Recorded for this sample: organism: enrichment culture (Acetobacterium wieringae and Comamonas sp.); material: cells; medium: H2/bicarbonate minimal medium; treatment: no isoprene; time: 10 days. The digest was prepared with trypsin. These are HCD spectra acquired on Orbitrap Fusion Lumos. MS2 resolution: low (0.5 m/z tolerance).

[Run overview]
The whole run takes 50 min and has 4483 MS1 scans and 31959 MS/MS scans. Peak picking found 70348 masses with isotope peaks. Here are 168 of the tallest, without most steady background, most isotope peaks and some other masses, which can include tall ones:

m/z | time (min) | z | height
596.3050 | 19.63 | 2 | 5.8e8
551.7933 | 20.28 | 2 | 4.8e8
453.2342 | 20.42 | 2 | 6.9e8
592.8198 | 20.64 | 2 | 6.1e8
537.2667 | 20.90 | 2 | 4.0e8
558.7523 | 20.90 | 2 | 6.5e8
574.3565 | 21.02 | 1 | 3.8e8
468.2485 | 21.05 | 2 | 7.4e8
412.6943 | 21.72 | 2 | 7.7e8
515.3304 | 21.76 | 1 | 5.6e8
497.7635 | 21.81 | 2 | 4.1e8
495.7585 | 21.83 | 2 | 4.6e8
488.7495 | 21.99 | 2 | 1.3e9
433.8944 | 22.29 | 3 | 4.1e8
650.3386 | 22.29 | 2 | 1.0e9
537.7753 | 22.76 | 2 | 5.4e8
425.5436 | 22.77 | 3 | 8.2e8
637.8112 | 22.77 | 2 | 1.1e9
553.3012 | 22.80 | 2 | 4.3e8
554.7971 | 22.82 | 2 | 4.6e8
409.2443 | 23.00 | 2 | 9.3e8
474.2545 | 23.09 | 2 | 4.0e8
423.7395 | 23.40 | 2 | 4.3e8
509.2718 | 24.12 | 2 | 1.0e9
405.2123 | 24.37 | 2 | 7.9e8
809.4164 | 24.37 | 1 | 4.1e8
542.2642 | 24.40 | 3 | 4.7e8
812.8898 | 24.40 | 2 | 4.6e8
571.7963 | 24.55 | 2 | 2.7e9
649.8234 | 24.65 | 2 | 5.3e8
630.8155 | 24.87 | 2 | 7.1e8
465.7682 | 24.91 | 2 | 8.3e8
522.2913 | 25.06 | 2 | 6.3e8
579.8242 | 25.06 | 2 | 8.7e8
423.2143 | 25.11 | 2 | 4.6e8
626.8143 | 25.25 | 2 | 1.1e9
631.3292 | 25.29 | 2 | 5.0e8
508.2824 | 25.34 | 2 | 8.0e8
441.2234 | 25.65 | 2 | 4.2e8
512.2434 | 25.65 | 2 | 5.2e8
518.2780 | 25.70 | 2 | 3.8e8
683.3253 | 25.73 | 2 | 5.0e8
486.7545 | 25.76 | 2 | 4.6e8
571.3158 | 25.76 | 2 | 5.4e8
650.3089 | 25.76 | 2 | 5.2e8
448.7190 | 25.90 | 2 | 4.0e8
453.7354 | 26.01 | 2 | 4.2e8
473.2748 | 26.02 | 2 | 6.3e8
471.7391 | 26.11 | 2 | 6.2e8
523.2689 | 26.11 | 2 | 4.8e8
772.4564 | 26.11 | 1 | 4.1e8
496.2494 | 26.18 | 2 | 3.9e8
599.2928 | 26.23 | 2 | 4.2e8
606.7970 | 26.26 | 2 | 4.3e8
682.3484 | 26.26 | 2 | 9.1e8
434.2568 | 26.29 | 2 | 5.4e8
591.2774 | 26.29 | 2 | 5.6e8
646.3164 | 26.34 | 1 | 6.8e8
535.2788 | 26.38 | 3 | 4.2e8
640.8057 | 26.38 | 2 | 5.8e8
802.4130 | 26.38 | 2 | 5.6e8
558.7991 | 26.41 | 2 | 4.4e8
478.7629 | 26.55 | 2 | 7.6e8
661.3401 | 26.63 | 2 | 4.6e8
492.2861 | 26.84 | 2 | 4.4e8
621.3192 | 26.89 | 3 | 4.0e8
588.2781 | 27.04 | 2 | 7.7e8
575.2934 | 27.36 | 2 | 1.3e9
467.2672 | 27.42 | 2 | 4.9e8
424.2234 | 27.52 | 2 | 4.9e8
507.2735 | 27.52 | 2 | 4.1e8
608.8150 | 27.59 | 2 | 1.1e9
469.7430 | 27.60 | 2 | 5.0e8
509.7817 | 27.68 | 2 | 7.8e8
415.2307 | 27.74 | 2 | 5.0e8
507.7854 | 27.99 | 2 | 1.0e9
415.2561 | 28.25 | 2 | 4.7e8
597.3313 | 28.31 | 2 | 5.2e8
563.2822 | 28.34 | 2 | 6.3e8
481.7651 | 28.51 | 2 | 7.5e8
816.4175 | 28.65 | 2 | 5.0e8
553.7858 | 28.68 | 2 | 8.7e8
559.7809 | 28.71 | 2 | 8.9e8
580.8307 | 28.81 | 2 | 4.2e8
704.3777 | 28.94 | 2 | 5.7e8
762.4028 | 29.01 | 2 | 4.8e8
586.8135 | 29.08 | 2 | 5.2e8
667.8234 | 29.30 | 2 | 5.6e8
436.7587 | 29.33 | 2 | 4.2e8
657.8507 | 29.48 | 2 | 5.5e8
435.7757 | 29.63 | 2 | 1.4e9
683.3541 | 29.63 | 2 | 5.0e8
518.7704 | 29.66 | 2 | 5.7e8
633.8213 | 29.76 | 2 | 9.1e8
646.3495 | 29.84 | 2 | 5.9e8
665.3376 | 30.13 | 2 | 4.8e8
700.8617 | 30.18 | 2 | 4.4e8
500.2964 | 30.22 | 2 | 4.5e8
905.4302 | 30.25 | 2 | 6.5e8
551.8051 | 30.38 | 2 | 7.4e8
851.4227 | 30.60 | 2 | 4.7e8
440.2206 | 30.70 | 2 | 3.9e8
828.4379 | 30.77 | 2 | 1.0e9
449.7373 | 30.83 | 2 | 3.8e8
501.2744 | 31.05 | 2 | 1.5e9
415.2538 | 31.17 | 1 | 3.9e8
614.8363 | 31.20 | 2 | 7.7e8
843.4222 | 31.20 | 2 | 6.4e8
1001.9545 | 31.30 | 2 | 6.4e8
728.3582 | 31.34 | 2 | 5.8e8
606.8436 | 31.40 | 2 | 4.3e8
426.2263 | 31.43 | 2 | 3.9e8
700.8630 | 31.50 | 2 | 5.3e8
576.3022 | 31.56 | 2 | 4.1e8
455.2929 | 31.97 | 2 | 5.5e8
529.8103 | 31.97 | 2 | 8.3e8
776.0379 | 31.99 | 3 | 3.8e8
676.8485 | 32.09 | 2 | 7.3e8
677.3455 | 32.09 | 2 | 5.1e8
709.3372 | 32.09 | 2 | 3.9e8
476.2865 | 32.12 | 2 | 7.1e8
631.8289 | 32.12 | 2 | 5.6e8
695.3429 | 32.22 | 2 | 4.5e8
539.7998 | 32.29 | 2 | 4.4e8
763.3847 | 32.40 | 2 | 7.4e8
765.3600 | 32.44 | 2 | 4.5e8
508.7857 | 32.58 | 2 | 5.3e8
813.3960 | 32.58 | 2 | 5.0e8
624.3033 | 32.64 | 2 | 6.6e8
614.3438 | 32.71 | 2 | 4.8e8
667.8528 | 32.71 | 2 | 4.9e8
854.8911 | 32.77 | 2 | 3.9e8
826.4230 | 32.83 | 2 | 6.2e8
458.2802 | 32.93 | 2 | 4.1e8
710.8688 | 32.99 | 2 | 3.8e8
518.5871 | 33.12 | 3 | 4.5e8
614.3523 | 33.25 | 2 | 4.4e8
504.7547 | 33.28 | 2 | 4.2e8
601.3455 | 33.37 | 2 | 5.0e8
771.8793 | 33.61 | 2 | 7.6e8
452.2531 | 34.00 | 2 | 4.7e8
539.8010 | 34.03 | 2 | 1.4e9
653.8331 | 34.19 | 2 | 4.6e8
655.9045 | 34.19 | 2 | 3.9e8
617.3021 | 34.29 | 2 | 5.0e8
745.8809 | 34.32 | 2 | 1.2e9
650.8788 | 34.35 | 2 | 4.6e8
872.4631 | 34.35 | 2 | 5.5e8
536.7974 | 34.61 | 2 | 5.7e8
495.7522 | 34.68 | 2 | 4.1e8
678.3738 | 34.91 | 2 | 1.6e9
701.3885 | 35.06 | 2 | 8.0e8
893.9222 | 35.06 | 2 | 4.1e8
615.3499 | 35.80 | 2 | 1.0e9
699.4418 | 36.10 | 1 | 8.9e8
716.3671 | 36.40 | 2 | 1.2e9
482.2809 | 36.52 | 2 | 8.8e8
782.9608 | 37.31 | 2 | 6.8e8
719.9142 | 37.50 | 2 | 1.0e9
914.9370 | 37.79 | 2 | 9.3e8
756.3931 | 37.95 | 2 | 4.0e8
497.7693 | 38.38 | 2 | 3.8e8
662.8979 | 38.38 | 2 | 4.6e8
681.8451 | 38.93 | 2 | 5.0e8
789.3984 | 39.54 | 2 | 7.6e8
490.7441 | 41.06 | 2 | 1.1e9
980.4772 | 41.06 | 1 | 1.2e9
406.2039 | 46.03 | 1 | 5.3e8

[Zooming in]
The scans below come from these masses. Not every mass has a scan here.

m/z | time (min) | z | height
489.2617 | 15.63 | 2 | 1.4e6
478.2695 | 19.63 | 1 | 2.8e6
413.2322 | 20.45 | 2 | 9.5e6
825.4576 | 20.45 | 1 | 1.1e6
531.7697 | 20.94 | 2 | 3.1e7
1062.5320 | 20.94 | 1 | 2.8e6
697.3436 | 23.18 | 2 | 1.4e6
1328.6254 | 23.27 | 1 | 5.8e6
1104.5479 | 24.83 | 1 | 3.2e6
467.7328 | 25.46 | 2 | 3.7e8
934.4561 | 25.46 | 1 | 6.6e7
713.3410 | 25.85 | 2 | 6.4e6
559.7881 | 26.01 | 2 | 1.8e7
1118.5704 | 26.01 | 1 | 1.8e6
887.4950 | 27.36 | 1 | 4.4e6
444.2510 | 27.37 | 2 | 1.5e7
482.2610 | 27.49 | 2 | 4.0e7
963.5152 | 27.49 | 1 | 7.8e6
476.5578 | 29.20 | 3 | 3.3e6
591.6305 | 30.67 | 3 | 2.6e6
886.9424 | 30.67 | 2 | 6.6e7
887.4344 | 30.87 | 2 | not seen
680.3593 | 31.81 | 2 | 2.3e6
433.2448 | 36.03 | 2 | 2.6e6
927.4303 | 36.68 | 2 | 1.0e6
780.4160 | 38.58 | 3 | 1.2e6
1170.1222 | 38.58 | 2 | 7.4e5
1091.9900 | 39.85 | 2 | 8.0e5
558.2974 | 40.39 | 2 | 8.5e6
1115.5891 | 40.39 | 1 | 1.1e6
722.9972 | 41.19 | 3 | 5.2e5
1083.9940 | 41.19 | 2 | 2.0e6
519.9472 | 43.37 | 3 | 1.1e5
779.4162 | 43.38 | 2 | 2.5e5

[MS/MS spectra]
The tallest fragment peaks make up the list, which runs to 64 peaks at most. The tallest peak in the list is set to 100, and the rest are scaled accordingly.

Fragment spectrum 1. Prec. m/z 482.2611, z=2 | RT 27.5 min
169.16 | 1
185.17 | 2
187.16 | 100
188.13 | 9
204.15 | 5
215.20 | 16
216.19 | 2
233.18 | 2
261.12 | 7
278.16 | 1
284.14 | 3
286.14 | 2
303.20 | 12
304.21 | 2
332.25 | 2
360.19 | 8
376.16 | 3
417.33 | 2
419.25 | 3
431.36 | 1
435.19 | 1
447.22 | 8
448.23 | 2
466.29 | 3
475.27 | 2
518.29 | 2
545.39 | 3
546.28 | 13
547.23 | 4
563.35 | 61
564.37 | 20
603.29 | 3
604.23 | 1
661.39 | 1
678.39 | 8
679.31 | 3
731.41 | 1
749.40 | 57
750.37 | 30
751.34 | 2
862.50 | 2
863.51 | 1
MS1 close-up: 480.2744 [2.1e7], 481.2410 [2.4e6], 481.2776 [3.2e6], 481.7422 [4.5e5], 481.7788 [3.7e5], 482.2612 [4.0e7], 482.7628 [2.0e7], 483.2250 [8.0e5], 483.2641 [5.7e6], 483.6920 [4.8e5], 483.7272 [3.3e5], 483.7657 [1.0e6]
Likeliest peptide: TIADPYVGK
Confidence: confident, 99%
Other candidates: none found
Ions assigned: 187.16 a2 | 563.35 y5 | 749.40 y7 | 750.37 y7 M+1 | 564.37 y5 M+1 | 215.20 b2 | 546.28 y5-NH3 | 303.20 y3 | 678.39 y6 | 204.15 y2 | 547.23 y5-NH3 M+1 | 679.31 y6 M+1 | 466.29 y4 | 545.39 y5-H2O | 862.50 y8 | 863.51 y8 M+1 | 731.41 y7-H2O

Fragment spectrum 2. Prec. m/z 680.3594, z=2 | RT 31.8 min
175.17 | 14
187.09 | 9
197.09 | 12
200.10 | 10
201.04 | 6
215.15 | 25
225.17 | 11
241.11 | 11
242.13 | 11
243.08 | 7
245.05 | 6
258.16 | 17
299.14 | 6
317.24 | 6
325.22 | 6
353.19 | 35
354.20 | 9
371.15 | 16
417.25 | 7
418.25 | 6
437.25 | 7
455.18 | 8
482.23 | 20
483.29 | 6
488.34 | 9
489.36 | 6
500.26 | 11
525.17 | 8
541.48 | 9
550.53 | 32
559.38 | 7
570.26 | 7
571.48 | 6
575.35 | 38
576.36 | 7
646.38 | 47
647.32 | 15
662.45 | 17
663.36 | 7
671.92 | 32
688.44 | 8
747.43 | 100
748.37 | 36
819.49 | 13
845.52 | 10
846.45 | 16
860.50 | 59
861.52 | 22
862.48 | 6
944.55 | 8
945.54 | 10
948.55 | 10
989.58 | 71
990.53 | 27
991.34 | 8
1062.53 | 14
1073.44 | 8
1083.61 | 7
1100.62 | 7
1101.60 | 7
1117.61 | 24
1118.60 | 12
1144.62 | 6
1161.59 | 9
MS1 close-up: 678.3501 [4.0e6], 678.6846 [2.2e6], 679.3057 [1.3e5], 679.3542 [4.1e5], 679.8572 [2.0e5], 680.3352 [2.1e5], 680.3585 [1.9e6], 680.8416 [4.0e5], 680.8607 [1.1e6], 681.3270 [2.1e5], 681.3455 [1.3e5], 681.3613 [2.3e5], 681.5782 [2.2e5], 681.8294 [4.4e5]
Likeliest peptide: ELQELTASAIER
Confidence: confident, 99%
Other candidates: none found
Ions assigned: 747.43 y7 | 989.58 y9 | 860.50 y8 | 646.38 y6 | 575.35 y5 | 748.37 y7 M+1 | 353.19 b3-H2O | 550.53 y10-H2O++ | 990.53 y9 M+1 | 215.15 a2 | 1117.61 y10 | 861.52 y8 M+1 | 482.23 b4-H2O | 371.15 b3 | 647.32 y6 M+1 | 175.17 y1 | 1118.60 y10 M+1 | 225.17 b2-H2O | 500.26 b4 | 488.34 y4 | 417.25 y3 | 559.38 y10++ | 576.36 y5 M+1 | 1100.62 y10-NH3

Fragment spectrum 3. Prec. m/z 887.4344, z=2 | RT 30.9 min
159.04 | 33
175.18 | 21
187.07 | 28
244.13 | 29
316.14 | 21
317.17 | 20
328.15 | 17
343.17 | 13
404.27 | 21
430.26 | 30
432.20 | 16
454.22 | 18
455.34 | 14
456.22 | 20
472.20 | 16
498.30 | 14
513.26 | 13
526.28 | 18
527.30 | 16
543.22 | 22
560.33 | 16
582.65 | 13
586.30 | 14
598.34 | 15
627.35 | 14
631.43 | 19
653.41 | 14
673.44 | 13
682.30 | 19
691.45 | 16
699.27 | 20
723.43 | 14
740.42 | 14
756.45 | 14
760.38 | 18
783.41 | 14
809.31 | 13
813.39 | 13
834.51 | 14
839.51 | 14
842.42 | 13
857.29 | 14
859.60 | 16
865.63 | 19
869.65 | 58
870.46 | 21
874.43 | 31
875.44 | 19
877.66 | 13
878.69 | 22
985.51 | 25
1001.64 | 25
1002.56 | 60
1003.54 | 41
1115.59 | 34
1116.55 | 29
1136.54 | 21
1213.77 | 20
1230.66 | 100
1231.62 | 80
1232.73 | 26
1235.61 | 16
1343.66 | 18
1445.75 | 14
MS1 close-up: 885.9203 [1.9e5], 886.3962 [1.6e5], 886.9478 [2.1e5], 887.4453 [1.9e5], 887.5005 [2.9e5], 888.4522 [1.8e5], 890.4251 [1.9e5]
Likeliest peptide: SVENIDIQN(deam)ENLSAAR
Confidence: tentative, 55%
Other candidates: SVENIDIQ(deam)NENLSAAR (doubtful, 25%); SVEN(deam)IDIQNENLSAAR (doubtful, 10%)
Positional isomers that this scan does not fully resolve.
Ions assigned for the first candidate: 1231.62 y11 | 1003.54 y9 | 159.04 a2 | 430.26 b4 | 1116.55 y10 | 187.07 b2 | 1232.73 y11 M+1 | 985.51 y9-H2O | 878.69 p-H2O++ | 543.22 b5 | 404.27 y4 | 175.18 y1 | 316.14 b3 | 317.17 y3 | 875.44 y8 | 631.43 y6 | 760.38 y7 | 526.28 b5-NH3

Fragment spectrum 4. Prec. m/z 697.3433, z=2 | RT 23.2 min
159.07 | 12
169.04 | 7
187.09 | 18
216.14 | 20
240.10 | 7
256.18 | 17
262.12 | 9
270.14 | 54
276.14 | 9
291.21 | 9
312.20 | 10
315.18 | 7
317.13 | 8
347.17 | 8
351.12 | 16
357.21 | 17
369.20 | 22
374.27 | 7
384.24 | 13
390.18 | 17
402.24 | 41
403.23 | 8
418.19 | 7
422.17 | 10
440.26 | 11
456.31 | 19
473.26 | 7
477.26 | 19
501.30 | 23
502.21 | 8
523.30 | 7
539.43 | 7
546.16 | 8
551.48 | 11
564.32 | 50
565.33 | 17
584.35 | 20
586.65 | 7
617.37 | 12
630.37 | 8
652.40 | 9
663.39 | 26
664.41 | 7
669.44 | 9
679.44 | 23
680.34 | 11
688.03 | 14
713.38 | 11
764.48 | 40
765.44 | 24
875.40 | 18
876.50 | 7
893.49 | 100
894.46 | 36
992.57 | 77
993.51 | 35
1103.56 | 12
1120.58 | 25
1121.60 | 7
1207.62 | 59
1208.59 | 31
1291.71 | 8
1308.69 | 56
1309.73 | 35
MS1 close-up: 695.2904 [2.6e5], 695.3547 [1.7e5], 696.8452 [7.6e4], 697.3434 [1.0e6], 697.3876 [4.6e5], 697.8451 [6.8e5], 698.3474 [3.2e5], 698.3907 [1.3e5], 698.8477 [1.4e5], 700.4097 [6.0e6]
Likeliest peptide: ATTQVETVSSGADK
Confidence: confident, 99%
Other candidates: none found
Ions assigned: 893.49 y9 | 992.57 y10 | 564.32 y6 | 402.24 b4 | 764.48 y8 | 894.46 y9 M+1 | 993.51 y10 M+1 | 663.39 y7 | 1120.58 y11 | 765.44 y8 M+1 | 501.30 b5 | 477.26 y5 | 875.40 y9-H2O | 565.33 y6 M+1 | 256.18 b3-H2O | 390.18 y4 | 384.24 b4-H2O | 1103.56 y11-NH3 | 713.38 b7-H2O | 262.12 y2 | 630.37 b6 | 403.23 b4 M+1 | 502.21 b5 M+1 | 473.26 a5 | 664.41 y7 M+1 | 1121.60 y11 M+1 | 315.18 y3-H2O | 374.27 a4

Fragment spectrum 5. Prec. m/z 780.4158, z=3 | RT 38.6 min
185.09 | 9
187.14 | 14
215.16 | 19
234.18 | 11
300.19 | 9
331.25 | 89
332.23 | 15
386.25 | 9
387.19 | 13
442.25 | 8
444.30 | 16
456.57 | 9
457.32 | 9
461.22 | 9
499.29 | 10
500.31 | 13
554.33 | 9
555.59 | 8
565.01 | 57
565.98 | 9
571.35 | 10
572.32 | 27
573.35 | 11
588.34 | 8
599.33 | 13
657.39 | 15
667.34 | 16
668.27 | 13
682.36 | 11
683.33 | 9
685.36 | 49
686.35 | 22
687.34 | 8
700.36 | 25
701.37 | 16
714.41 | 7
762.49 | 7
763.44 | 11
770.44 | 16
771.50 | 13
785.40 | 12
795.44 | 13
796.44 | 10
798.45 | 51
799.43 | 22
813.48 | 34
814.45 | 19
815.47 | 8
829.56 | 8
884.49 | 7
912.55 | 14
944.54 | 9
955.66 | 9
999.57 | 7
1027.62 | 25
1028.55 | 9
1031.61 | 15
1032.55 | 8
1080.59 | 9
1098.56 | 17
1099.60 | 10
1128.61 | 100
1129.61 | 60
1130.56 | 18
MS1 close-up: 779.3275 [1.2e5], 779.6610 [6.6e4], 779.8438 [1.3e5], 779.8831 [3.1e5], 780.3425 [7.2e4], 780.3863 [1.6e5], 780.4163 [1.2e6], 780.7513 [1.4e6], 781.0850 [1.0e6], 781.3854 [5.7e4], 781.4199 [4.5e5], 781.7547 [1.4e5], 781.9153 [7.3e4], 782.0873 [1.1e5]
Likeliest peptide: TLVQEEIVDAIPSDSGQLIPSK
Confidence: confident, 98%
Other candidates: none found
Ions assigned: 1128.61 y11 | 331.25 y3 | 1129.61 y11 M+1 | 565.01 y11++ | 685.36 y6 | 813.48 b7 | 1027.62 b9 | 700.36 b6 | 686.35 y6 M+1 | 814.45 b7 M+1 | 215.16 b2 | 1098.56 b10 | 444.30 y4 | 1031.61 y10 | 912.55 b8 | 187.14 a2 | 795.44 b7-H2O | 682.36 b6-H2O | 234.18 y2 | 571.35 b5 | 1099.60 b10 M+1 | 554.33 b5-NH3 | 1080.59 b10-H2O | 1028.55 b9 M+1 | 944.54 y9 | 829.56 y8 | 442.25 b4 | 1032.55 y10 M+1 | 714.41 y14++ | 884.49 a8 | 999.57 a9

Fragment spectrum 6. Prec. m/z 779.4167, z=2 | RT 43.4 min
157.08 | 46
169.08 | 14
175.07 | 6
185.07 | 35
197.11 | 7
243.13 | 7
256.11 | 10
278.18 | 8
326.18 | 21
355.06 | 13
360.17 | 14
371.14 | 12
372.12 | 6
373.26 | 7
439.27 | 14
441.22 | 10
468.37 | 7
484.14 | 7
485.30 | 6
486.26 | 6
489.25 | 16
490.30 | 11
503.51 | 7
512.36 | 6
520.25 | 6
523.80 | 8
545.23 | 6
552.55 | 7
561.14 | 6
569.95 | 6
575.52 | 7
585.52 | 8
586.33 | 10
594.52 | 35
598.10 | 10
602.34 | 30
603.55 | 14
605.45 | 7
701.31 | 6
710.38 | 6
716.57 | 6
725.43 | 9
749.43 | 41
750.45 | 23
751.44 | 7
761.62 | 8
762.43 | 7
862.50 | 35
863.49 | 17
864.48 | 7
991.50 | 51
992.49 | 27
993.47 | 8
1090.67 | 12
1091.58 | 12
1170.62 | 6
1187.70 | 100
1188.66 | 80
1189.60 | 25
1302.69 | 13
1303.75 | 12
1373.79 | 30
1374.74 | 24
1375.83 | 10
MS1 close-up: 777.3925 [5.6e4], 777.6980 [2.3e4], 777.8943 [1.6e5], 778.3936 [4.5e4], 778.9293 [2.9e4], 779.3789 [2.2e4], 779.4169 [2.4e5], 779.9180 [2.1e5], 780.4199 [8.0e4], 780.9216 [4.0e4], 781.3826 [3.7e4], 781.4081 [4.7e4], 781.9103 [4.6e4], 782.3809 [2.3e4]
Likeliest peptide: AIADPVELFLEANR
Confidence: confident, 99%
Other candidates: none found
Ions assigned: 1187.70 y10 | 1188.66 y10 M+1 | 991.50 y8 | 157.08 a2 or y1-H2O | 749.43 y6 | 862.50 y7 | 185.07 b2 | 594.52 y10++ | 602.34 y5 | 1373.79 y12 | 992.49 y8 M+1 | 1374.74 y12 M+1 | 750.45 y6 M+1 | 863.49 y7 M+1 | 489.25 y4 | 360.17 y3 | 1302.69 y11 | 371.14 b4 | 1303.75 y11 M+1 | 1090.67 y9 | 256.11 b3 | 585.52 y10-H2O++ | 468.37 b5 | 175.07 y1

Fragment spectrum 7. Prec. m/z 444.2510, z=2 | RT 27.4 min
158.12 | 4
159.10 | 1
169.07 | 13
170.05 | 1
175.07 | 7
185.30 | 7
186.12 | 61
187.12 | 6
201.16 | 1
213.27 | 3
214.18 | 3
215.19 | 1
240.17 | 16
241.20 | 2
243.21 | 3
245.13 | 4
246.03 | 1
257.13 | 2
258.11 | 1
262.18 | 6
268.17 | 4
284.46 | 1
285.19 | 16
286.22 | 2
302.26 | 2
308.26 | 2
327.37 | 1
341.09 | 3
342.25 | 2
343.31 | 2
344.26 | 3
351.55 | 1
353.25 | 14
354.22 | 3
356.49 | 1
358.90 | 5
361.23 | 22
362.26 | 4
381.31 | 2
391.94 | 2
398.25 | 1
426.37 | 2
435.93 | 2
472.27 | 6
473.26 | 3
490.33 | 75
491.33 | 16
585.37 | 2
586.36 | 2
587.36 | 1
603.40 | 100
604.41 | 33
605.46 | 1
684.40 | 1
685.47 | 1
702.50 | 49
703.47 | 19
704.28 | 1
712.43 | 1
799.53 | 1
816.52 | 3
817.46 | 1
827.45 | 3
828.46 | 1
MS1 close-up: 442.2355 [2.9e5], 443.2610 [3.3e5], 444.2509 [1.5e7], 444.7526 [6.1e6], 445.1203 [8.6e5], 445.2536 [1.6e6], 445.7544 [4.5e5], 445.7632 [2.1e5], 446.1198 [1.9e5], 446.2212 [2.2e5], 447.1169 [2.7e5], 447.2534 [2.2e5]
Likeliest peptide: ANVLEVSR
Confidence: confident, 99%
Other candidates: none found
Ions assigned: 603.40 y5 | 490.33 y4 | 186.12 b2 | 702.50 y6 | 604.41 y5 M+1 | 361.23 y3 | 703.47 y6 M+1 | 285.19 b3 | 491.33 y4 M+1 | 169.07 b2-NH3 | 175.07 y1 | 472.27 y4-H2O | 262.18 y2 | 245.13 y2-NH3 | 268.17 b3-NH3 | 362.26 y3 M+1 | 816.52 y7 | 344.26 y3-NH3 | 257.13 a3 | 585.37 y5-H2O | 817.46 y7 M+1

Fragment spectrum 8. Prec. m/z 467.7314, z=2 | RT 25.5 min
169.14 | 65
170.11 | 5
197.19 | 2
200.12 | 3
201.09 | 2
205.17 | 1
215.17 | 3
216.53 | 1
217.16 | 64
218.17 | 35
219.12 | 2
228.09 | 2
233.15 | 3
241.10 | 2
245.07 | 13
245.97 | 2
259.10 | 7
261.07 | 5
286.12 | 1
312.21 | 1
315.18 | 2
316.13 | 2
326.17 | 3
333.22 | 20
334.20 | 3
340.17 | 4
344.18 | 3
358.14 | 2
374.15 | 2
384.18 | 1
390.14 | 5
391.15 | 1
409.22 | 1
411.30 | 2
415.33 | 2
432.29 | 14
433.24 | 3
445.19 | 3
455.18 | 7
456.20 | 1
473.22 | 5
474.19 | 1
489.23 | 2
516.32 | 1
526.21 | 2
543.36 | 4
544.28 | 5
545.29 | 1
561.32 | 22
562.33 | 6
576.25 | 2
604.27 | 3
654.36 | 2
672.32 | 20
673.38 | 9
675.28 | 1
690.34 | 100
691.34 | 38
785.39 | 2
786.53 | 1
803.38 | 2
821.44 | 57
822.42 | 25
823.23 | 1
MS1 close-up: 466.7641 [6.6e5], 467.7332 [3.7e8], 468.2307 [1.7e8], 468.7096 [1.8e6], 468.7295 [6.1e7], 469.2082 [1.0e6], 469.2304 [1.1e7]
Likeliest peptide: LMEEVDAK
Confidence: confident, 99%
Other candidates: none found
Ions assigned: 690.34 y6 | 217.16 a2 | 821.44 y7 | 691.34 y6 M+1 | 822.42 y7 M+1 | 561.32 y5 | 333.22 y3 | 672.32 y6-H2O | 432.29 y4 | 245.07 b2 | 562.33 y5 M+1 | 544.28 y5-NH3 | 543.36 y5-H2O | 433.24 y4 M+1 | 200.12 y2-H2O | 411.30 y7++ | 315.18 y3-H2O | 545.29 y5-NH3 M+1

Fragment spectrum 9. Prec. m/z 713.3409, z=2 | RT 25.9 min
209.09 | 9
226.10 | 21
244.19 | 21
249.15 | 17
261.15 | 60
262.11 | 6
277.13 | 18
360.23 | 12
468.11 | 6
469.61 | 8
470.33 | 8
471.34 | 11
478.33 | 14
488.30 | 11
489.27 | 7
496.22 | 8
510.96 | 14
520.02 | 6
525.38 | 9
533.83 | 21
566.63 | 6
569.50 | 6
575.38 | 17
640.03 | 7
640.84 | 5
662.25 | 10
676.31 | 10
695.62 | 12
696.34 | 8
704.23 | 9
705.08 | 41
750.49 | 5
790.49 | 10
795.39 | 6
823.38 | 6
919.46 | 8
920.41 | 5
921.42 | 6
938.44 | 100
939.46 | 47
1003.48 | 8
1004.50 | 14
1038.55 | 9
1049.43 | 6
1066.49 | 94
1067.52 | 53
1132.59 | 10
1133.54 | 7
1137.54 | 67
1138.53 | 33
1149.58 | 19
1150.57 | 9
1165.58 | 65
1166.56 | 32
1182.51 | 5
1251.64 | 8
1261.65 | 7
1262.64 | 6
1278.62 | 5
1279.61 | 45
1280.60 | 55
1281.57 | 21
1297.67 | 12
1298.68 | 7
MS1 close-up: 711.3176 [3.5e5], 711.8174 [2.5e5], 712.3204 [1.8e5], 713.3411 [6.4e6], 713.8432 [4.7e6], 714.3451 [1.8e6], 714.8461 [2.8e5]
Likeliest peptide: FEENRFDQVNK
Confidence: confident, 99%
Other candidates: none found
Ions assigned: 938.44 b7 | 1066.49 b8 | 1165.58 b9 | 261.15 y2 | 1067.52 b8 M+1 | 939.46 b7 M+1 | 1279.61 b10 | 1166.56 b9 M+1 | 244.19 y2-NH3 | 533.83 b8++ | 1149.58 y9 | 277.13 b2 | 575.38 y9++ | 249.15 a2 | 510.96 y8++ | 360.23 y3 | 488.30 y4 | 471.34 y4-NH3 | 676.31 b5 | 1132.59 y9-NH3 | 704.23 p-H2O++ | 1150.57 y9 M+1 | 470.33 y4-H2O | 1003.48 y8-NH3 | 1251.64 a10 | 640.03 y10++ | 1133.54 y9-NH3 M+1 | 1049.43 b8-NH3 | 795.39 a6 | 921.42 b7-NH3 | 823.38 b6 | 750.49 y6 | 1278.62 y10

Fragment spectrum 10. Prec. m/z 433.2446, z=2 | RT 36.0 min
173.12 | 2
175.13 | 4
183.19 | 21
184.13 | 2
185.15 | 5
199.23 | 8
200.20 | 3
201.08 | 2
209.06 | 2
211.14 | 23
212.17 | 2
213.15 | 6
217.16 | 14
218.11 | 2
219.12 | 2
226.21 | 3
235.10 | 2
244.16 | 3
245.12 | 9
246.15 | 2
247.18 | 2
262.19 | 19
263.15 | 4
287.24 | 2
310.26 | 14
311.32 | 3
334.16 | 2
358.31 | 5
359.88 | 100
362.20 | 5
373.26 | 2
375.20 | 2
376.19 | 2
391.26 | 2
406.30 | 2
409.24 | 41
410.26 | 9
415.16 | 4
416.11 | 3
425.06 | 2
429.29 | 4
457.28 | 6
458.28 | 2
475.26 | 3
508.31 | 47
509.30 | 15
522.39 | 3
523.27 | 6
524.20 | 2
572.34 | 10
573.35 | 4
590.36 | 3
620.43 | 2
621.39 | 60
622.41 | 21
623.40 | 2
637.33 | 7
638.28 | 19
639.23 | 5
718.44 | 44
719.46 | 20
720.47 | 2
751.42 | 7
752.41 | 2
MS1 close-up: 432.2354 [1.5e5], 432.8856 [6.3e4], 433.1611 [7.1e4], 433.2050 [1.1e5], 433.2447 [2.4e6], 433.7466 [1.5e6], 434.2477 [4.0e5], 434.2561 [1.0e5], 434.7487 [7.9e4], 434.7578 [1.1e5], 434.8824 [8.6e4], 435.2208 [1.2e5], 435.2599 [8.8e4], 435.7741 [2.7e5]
Likeliest peptide: FPLVFDK
Confidence: confident, 99%
Other candidates: none found
Ions assigned: 359.88 y6++ | 621.39 y5 | 508.31 y4 | 718.44 y6 | 409.24 y3 | 622.41 y5 M+1 | 262.19 y2 | 509.30 y4 M+1 | 217.16 a2 | 245.12 b2 | 410.26 y3 M+1 | 457.28 b4 | 358.31 b3 | 429.29 a4 | 244.16 y2-H2O | 391.26 y3-H2O | 458.28 b4 M+1

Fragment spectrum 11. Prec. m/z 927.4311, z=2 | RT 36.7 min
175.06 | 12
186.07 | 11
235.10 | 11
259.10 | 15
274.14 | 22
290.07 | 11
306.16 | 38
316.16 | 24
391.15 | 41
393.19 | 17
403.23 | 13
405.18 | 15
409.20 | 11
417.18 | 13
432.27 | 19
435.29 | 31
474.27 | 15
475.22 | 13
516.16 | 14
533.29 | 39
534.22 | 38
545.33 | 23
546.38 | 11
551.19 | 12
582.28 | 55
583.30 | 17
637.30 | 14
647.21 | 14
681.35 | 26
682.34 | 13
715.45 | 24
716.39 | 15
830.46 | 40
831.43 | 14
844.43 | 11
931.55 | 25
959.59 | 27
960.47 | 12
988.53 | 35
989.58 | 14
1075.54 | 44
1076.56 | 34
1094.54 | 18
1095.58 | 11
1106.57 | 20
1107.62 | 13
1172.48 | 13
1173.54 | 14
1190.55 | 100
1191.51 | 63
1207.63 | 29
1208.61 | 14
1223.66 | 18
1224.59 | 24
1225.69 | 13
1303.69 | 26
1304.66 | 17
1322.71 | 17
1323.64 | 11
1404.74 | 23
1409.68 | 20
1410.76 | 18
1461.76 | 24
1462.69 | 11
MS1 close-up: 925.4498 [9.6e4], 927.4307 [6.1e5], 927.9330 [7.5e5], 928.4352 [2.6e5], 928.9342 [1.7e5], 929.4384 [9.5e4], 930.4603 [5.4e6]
Likeliest peptide: (carb)-VYSGTIDSGSYVFNSSK
Confidence: fairly confident, 85%
Other candidates: none found
Ions assigned: 1190.55 y11 | 1191.51 y11 M+1 | 582.28 y5 | 1075.54 y10 | 533.29 b5-H2O | 306.16 b2 | 988.53 y9 | 1076.56 y10 M+1 | 435.29 y4 | 681.35 y6 | 1303.69 y12 | 931.55 y8 | 1461.76 y14 | 1404.74 y13 | 432.27 b4-H2O | 1304.66 y12 M+1 | 393.19 b3 | 583.30 y5 M+1 | 1173.54 b11 | 989.58 y9 M+1 | 682.34 y6 M+1 | 551.19 b5 | 844.43 y7 | 1462.69 y14 M+1

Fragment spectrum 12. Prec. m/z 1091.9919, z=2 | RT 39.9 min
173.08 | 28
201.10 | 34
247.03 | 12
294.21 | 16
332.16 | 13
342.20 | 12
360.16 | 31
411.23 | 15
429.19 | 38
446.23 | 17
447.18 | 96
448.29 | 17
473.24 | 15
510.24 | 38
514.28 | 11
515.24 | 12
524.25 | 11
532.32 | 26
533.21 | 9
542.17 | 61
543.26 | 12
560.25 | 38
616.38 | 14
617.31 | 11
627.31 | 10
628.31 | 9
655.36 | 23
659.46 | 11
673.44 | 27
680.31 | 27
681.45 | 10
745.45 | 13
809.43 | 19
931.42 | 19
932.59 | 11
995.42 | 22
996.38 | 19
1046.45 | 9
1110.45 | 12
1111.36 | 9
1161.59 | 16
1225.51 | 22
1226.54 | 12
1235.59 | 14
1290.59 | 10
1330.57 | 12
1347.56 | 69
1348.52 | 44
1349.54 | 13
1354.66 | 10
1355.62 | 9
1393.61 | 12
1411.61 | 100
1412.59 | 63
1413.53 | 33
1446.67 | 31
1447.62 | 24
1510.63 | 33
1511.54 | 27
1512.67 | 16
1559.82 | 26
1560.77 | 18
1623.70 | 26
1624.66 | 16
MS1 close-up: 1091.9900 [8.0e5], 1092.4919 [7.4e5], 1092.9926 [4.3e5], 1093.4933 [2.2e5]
Likeliest peptide: SIMDILVGEDDGEEGLSEM(ox)K
Confidence: confident, 99%
Other candidates: none found
Ions assigned: 1411.61 y13 | 447.18 b4 | 1412.59 y13 M+1 | 542.17 b5-H2O | 560.25 b5 | 429.19 b4-H2O | 510.24 y4 | 201.10 b2 | 1510.63 y14 | 173.08 a2 | 680.31 y6 | 1511.54 y14 M+1 | 673.44 b6 | 1623.70 y15 | 532.32 a5 | 655.36 b6-H2O | 1225.51 y11 | 995.42 y9 | 809.43 y7 | 448.29 b4 M+1 | 1624.66 y15 M+1 | 294.21 y2 | 332.16 b3 | 543.26 b5-H2O M+1 | 1226.54 y11 M+1 | 1110.45 y10 | 1393.61 y13-H2O | 681.45 y6 M+1 | 1354.66 y12 | 1111.36 y10 M+1 | 1355.62 y12 M+1

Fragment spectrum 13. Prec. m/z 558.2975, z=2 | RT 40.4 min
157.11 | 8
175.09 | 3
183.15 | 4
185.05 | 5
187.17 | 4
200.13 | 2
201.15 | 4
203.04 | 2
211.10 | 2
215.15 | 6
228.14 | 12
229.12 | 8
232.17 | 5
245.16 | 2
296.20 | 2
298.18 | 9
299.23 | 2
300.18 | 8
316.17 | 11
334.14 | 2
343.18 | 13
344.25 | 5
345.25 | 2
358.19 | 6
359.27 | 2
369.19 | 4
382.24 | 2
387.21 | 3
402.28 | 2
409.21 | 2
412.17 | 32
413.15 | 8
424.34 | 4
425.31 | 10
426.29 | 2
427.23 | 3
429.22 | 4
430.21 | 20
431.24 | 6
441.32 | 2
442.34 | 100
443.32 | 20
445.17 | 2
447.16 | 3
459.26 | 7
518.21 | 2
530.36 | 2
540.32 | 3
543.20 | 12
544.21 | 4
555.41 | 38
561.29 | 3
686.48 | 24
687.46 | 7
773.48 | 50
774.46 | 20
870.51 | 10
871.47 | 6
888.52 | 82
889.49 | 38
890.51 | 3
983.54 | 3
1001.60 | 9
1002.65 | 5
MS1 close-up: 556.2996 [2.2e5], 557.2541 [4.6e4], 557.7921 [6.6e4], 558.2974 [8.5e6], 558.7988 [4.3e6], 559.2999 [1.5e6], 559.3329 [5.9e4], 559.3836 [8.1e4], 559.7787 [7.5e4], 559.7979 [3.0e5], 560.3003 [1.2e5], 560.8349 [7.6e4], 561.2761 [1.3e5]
Likeliest peptide: (carb)-AIDSMIPIGR
Confidence: fairly confident, 85%
Other candidates: none found
Ions assigned: 442.34 y4 | 888.52 y8 | 773.48 y7 | 555.41 y5 | 889.49 y8 M+1 | 412.17 b4-H2O | 686.48 y6 | 430.21 b4 | 443.32 y4 M+1 | 774.46 y7 M+1 | 343.18 b3 | 228.14 b2 | 543.20 b5-H2O | 870.51 y8-H2O | 425.31 y4-NH3 | 1001.60 y9 | 413.15 b4-H2O M+1 | 157.11 y1-H2O | 687.46 y6 M+1 | 215.15 y2-NH3 | 431.24 b4 M+1 | 1002.65 y9 M+1 | 232.17 y2 | 424.34 y4-H2O | 544.21 b5-H2O M+1 | 175.09 y1 | 561.29 b5 | 983.54 y9-H2O | 426.29 y4-NH3 M+1 | 402.28 a4 | 345.25 y3

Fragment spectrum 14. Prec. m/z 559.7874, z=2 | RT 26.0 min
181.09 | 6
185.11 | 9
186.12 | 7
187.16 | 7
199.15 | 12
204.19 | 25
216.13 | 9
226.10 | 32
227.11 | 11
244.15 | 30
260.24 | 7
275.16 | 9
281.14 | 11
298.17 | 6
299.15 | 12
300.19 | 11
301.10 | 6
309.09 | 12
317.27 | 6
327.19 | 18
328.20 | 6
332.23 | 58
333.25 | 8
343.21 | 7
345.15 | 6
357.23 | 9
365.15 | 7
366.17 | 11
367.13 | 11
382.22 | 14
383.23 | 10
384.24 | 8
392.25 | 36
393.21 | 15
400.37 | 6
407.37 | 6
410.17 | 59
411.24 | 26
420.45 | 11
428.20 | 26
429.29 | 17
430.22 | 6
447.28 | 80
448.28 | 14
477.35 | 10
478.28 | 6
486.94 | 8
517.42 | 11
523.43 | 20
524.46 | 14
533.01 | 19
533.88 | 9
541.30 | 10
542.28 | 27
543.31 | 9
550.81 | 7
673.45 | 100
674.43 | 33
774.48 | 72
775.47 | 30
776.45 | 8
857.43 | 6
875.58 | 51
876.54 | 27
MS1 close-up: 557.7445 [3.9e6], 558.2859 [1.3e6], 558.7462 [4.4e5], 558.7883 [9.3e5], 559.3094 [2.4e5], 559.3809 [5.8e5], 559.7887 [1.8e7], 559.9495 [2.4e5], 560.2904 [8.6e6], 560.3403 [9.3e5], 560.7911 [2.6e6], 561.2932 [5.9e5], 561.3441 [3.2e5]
Likeliest peptide: ENTTIIDGAGK
Confidence: confident, 99%
Other candidates: none found
Ions assigned: 673.45 y7 | 447.28 y5 | 774.48 y8 | 332.23 y4 | 875.58 y9 | 674.43 y7 M+1 | 226.10 b2-H2O | 775.47 y8 M+1 | 244.15 b2 | 876.54 y9 M+1 | 542.28 b5-NH3 | 428.20 b4-H2O | 204.19 y2 | 327.19 b3-H2O | 448.28 y5 M+1 | 541.30 b5-H2O | 216.13 a2 | 275.16 y3 | 550.81 p-H2O++ | 345.15 b3 | 317.27 a3 | 857.43 y9-H2O

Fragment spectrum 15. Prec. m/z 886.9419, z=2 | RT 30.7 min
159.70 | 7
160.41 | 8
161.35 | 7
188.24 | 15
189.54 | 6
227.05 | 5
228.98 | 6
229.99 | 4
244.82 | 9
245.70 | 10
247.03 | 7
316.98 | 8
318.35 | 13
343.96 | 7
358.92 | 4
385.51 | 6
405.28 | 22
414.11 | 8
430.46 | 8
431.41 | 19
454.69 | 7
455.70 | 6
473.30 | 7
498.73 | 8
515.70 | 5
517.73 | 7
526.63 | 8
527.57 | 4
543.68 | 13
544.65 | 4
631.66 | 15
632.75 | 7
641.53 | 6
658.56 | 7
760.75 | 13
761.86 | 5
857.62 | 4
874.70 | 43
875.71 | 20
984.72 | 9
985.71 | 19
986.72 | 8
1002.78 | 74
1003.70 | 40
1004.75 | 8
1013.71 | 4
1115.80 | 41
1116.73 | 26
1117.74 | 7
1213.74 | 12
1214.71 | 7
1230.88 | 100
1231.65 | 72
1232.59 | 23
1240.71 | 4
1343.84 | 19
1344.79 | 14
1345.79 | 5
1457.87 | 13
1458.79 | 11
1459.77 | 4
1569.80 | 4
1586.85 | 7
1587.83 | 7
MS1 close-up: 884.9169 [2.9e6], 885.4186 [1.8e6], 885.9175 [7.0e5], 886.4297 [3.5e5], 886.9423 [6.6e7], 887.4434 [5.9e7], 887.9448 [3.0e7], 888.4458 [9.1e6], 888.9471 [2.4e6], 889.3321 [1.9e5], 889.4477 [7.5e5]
Likeliest peptide: SVENIDIQNENLSAAR
Confidence: confident, 99%
Other candidates: none found
Ions assigned: 1230.88 y11 | 1002.78 y9 | 874.70 y8 | 1115.80 y10 | 1003.70 y9 M+1 | 1116.73 y10 M+1 | 875.71 y8 M+1 | 985.71 y9-NH3 or a9 | 1343.84 y12 | 631.66 y6 | 1344.79 y12 M+1 | 760.75 y7 | 543.68 b5 | 1457.87 y13 | 1213.74 y11-NH3 | 1458.79 y13 M+1 | 984.72 y9-H2O | 526.63 b5-NH3 | 430.46 b4 | 1586.85 y14 | 658.56 b6 | 632.75 y6 M+1 | 1214.71 y11-NH3 M+1 | 1587.83 y14 M+1 | 517.73 y5 | 641.53 b6-NH3 | 761.86 y7 M+1 | 515.70 a5 | 544.65 b5 M+1 | 857.62 y8-NH3 | 1013.71 b9 | 527.57 b5-NH3 M+1

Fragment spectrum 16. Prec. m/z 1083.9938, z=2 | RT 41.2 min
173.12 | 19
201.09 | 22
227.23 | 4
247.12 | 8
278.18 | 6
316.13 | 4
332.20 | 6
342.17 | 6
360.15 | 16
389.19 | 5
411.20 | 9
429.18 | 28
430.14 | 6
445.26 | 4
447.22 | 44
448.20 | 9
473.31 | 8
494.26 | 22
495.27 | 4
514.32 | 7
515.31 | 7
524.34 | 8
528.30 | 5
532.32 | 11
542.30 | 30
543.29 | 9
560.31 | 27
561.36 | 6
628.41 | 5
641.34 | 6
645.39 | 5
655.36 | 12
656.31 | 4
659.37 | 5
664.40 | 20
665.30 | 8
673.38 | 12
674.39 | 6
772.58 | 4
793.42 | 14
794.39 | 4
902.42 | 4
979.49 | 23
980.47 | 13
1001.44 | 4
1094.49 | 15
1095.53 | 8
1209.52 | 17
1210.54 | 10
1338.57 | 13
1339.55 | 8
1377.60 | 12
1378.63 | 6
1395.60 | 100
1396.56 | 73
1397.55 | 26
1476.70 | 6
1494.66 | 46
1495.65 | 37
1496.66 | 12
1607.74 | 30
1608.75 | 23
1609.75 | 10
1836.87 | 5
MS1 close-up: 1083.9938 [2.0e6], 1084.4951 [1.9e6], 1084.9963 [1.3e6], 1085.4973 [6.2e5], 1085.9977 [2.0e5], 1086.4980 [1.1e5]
Against scan 12, this peptide measures about 16.00 Da lighter. Shared peaks include scan 12's b2, b3, b4, b5 and b6. Shifted by that mass: scan 12's y2 to 278.18, y4 to 494.26, y6 to 664.40, y7 to 793.42, y9 to 979.49.
Likeliest peptide: SIMDILVGEDDGEEGLSEMK
Confidence: confident, 99%
Other candidates: none found
Ions assigned: 1395.60 y13 | 1396.56 y13 M+1 | 1494.66 y14 | 447.22 b4 | 1495.65 y14 M+1 | 542.30 b5-H2O | 1607.74 y15 | 429.18 b4-H2O | 560.31 b5 | 1608.75 y15 M+1 | 979.49 y9 | 201.09 b2 | 494.26 y4 | 664.40 y6 | 173.12 a2 | 1209.52 y11 | 1094.49 y10 | 793.42 y7 | 1338.57 y12 | 980.47 y9 M+1 | 673.38 b6 | 655.36 b6-H2O | 1377.60 y13-H2O | 532.32 a5 | 1210.54 y11 M+1 | 448.20 b4 M+1 | 543.29 b5-H2O M+1 | 1095.53 y10 M+1 | 665.30 y6 M+1 | 1339.55 y12 M+1 | 561.36 b5 M+1 | 430.14 b4-H2O M+1 | 332.20 b3 | 278.18 y2 | 674.39 b6 M+1 | 1476.70 y14-H2O | 645.39 a6 | 389.19 y3-H2O | 772.58 b7 | 495.27 y4 M+1 | 794.39 y7 M+1 | 656.31 b6-H2O M+1

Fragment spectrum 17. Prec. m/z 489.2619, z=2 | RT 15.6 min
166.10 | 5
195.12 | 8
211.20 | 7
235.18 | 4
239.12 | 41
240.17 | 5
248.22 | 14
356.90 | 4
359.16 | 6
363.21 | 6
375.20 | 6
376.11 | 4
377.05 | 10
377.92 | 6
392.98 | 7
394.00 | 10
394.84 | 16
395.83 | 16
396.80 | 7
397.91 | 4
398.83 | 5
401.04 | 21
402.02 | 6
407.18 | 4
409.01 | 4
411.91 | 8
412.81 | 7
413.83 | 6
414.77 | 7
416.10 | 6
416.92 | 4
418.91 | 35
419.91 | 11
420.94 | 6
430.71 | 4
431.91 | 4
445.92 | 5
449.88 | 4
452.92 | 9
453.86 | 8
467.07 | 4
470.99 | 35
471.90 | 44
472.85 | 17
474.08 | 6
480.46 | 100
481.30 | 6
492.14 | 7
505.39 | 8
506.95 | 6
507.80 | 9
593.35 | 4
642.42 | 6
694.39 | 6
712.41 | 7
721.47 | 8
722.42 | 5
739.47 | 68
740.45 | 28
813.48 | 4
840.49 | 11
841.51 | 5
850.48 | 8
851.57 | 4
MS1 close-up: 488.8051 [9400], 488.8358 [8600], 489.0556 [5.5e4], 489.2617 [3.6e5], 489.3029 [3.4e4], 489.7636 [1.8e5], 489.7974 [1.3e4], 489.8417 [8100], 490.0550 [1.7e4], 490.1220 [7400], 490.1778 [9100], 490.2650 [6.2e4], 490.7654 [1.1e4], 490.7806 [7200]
Likeliest peptide: HTPHKETK
Confidence: confident, 99%
Other candidates: none found
Ions assigned: 480.46 p-H2O++ | 739.47 y6 | 239.12 b2 | 740.45 y6 M+1 | 248.22 y2 | 840.49 y7 | 377.05 y3 | 721.47 y6-H2O | 505.39 y4 | 712.41 b6-H2O | 211.20 a2 | 642.42 y5 | 841.51 y7 M+1 | 813.48 b7-H2O

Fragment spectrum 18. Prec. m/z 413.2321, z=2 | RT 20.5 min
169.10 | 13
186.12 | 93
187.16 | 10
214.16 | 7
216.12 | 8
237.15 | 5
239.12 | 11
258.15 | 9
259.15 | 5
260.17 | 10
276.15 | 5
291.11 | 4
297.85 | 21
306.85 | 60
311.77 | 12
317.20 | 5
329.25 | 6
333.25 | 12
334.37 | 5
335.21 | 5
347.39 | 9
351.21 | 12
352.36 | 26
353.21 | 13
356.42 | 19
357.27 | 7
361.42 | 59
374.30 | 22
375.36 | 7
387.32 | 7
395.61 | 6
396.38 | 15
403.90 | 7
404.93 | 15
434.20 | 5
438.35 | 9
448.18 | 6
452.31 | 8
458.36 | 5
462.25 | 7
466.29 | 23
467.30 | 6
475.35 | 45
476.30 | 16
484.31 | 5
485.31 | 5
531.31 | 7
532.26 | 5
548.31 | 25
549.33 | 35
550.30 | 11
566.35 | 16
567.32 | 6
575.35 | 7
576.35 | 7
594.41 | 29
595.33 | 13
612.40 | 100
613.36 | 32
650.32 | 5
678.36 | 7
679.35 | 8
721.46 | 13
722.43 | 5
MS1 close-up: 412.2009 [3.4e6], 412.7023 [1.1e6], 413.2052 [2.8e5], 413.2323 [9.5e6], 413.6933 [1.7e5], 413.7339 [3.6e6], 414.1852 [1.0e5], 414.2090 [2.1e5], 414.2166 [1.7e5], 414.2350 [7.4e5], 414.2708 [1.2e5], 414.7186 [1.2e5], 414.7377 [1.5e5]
Likeliest peptide: NVHTNLK
Confidence: confident, 99%
Other candidates: none found
Ions assigned: 612.40 y5 | 186.12 a2 | 306.85 y5++ | 475.35 y4 | 549.33 b5-NH3 | 613.36 y5 M+1 | 594.41 y5-H2O | 548.31 b5-H2O | 374.30 y3 | 476.30 y4 M+1 | 566.35 b5 | 333.25 b3-H2O | 351.21 b3 | 550.30 b5-NH3 M+1 | 260.17 y2 | 679.35 b6 | 452.31 b4 | 214.16 b2 | 375.36 y3 M+1 | 567.32 b5 M+1 | 434.20 b4-H2O | 458.36 y4-NH3

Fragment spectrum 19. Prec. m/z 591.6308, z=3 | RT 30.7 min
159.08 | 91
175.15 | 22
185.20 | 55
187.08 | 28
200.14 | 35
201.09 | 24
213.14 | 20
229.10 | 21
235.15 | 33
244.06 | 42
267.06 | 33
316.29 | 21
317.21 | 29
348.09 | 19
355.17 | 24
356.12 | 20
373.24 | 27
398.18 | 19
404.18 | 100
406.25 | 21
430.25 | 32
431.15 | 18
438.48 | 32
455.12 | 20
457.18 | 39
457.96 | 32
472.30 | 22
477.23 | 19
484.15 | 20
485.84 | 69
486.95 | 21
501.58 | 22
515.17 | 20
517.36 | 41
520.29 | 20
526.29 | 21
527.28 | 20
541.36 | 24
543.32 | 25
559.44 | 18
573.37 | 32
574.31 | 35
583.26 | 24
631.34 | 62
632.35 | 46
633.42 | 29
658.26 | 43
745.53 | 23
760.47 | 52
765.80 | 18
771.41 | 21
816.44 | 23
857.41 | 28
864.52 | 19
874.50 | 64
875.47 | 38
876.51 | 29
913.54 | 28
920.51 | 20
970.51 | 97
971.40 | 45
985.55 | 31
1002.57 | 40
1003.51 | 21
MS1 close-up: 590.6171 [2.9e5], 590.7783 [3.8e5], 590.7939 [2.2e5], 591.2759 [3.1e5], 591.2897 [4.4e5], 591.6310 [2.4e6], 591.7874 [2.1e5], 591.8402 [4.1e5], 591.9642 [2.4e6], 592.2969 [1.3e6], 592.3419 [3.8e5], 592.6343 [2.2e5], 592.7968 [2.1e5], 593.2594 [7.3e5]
Same neutral mass as scan 15, at another charge and at about the same time. The peaks in common include scan 15's b4, b5, b6, y5, y6, y7, y8 and y9.
Likeliest peptide: SVENIDIQNENLSAAR
Confidence: confident, 99%
Other candidates: none found
Ions assigned: 404.18 y4 | 159.08 a2 or y3++ | 874.50 y8 | 631.34 y6 | 760.47 y7 | 658.26 b6 | 517.36 y5 | 1002.57 y9 | 875.47 y8 M+1 | 430.25 b4 | 317.21 y3 | 187.08 b2 | 543.32 b5 | 175.15 y1 | 771.41 b7 | 526.29 b5-NH3 | 1003.51 y9 M+1 | 316.29 b3 or y6++

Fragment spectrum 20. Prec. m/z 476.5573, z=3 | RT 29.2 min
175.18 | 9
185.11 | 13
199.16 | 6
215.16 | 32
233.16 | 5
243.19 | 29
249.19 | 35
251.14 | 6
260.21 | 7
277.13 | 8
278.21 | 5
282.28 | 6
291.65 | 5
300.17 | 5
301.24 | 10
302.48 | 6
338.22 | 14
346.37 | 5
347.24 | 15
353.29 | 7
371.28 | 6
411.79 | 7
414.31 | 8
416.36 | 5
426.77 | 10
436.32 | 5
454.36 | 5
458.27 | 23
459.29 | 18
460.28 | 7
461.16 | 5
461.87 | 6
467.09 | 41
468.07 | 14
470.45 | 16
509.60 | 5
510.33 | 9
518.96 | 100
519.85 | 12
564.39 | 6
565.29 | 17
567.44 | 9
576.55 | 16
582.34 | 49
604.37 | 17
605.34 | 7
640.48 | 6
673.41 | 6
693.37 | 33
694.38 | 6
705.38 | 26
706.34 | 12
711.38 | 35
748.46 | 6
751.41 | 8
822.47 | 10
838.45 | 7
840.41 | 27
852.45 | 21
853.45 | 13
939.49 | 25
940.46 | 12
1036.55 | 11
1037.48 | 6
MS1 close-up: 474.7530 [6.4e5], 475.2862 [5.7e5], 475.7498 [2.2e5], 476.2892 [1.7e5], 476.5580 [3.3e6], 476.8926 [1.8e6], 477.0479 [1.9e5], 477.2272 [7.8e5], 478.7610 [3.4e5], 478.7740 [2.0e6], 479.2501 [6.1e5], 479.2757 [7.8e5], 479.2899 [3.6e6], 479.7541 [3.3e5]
Likeliest peptide: LYDPSFTHEYR
Confidence: confident, 99%
Other candidates: none found
Ions assigned: 518.96 y8++ | 467.09 y3 | 249.19 a2 | 705.38 y5 | 939.49 y7 | 852.45 y6 | 604.37 y4 | 470.45 y7++ | 576.55 y9++ | 468.07 y3 M+1 | 338.22 y2 | 853.45 y6 M+1 | 940.46 y7 M+1 | 706.34 y5 M+1 | 1036.55 y8 | 426.77 y6++ | 567.44 y9-H2O++ | 175.18 y1 | 277.13 b2 | 605.34 y4 M+1 | 1037.48 y8 M+1

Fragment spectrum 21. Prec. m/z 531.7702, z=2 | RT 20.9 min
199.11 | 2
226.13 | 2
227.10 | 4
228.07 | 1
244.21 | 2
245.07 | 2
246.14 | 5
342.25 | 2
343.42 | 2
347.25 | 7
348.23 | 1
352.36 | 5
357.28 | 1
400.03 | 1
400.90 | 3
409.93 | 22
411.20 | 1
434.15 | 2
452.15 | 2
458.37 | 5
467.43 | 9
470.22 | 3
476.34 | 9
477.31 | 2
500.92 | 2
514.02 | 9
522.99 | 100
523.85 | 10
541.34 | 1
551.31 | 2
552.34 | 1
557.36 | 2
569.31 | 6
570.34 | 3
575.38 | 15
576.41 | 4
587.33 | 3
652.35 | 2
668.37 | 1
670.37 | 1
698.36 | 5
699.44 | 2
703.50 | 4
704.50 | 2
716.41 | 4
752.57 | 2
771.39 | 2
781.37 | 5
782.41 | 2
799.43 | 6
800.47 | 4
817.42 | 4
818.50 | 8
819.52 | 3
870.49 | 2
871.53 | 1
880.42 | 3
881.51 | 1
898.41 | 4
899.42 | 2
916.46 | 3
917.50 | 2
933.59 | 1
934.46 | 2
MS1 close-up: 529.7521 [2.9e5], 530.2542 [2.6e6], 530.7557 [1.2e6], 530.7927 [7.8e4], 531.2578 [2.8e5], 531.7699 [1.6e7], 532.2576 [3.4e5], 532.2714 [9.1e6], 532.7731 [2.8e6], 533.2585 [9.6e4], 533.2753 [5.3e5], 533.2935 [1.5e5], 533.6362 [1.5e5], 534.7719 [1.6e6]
Likeliest peptide: EDDKVETVK
Confidence: confident, 99%
Other candidates: none found
Ions assigned: 522.99 p-H2O++ | 409.93 y7++ | 575.38 y5 | 467.43 y8++ | 476.34 y4 | 818.50 y7 | 347.25 y3 | 569.31 b5-H2O | 799.43 b7-H2O | 246.14 y2 | 698.36 b6-H2O | 352.36 y6++ | 703.50 y6 | 817.42 b7 | 898.41 b8-H2O | 576.41 y5 M+1 | 716.41 b6 | 227.10 b2-H2O | 470.22 b4-H2O | 916.46 b8 | 819.52 y7 M+1 | 587.33 b5 | 704.50 y6 M+1 | 917.50 b8 M+1 | 477.31 y4 M+1 | 699.44 b6-H2O M+1

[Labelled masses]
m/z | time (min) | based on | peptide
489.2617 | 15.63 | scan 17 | HTPHKETK
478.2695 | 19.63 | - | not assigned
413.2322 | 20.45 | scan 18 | NVHTNLK
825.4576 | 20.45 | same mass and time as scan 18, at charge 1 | NVHTNLK
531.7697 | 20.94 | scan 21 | EDDKVETVK
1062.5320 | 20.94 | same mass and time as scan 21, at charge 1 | EDDKVETVK
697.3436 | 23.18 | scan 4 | ATTQVETVSSGADK
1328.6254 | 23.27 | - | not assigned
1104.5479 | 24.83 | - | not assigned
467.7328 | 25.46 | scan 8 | LMEEVDAK
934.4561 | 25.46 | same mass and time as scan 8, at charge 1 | LMEEVDAK
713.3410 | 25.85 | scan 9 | FEENRFDQVNK
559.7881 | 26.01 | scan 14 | ENTTIIDGAGK
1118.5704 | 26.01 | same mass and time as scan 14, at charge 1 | ENTTIIDGAGK
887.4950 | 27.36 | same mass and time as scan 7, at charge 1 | ANVLEVSR
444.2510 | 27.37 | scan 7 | ANVLEVSR
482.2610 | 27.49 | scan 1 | TIADPYVGK
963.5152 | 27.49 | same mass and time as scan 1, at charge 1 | TIADPYVGK
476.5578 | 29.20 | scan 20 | LYDPSFTHEYR
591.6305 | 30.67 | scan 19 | SVENIDIQNENLSAAR
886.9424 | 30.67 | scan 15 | SVENIDIQNENLSAAR
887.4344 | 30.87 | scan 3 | SVENIDIQN(deam)ENLSAAR (site uncertain)
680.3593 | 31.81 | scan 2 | ELQELTASAIER
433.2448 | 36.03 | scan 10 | FPLVFDK
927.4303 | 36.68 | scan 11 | (carb)-VYSGTIDSGSYVFNSSK
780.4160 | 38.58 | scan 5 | TLVQEEIVDAIPSDSGQLIPSK
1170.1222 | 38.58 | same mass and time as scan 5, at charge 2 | TLVQEEIVDAIPSDSGQLIPSK
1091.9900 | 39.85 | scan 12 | SIMDILVGEDDGEEGLSEM(ox)K
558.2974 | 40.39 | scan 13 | (carb)-AIDSMIPIGR
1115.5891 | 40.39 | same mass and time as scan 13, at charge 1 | (carb)-AIDSMIPIGR
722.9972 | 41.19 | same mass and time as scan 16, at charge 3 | SIMDILVGEDDGEEGLSEMK
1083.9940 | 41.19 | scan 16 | SIMDILVGEDDGEEGLSEMK
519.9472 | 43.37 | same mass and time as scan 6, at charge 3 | AIADPVELFLEANR
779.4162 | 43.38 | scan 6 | AIADPVELFLEANR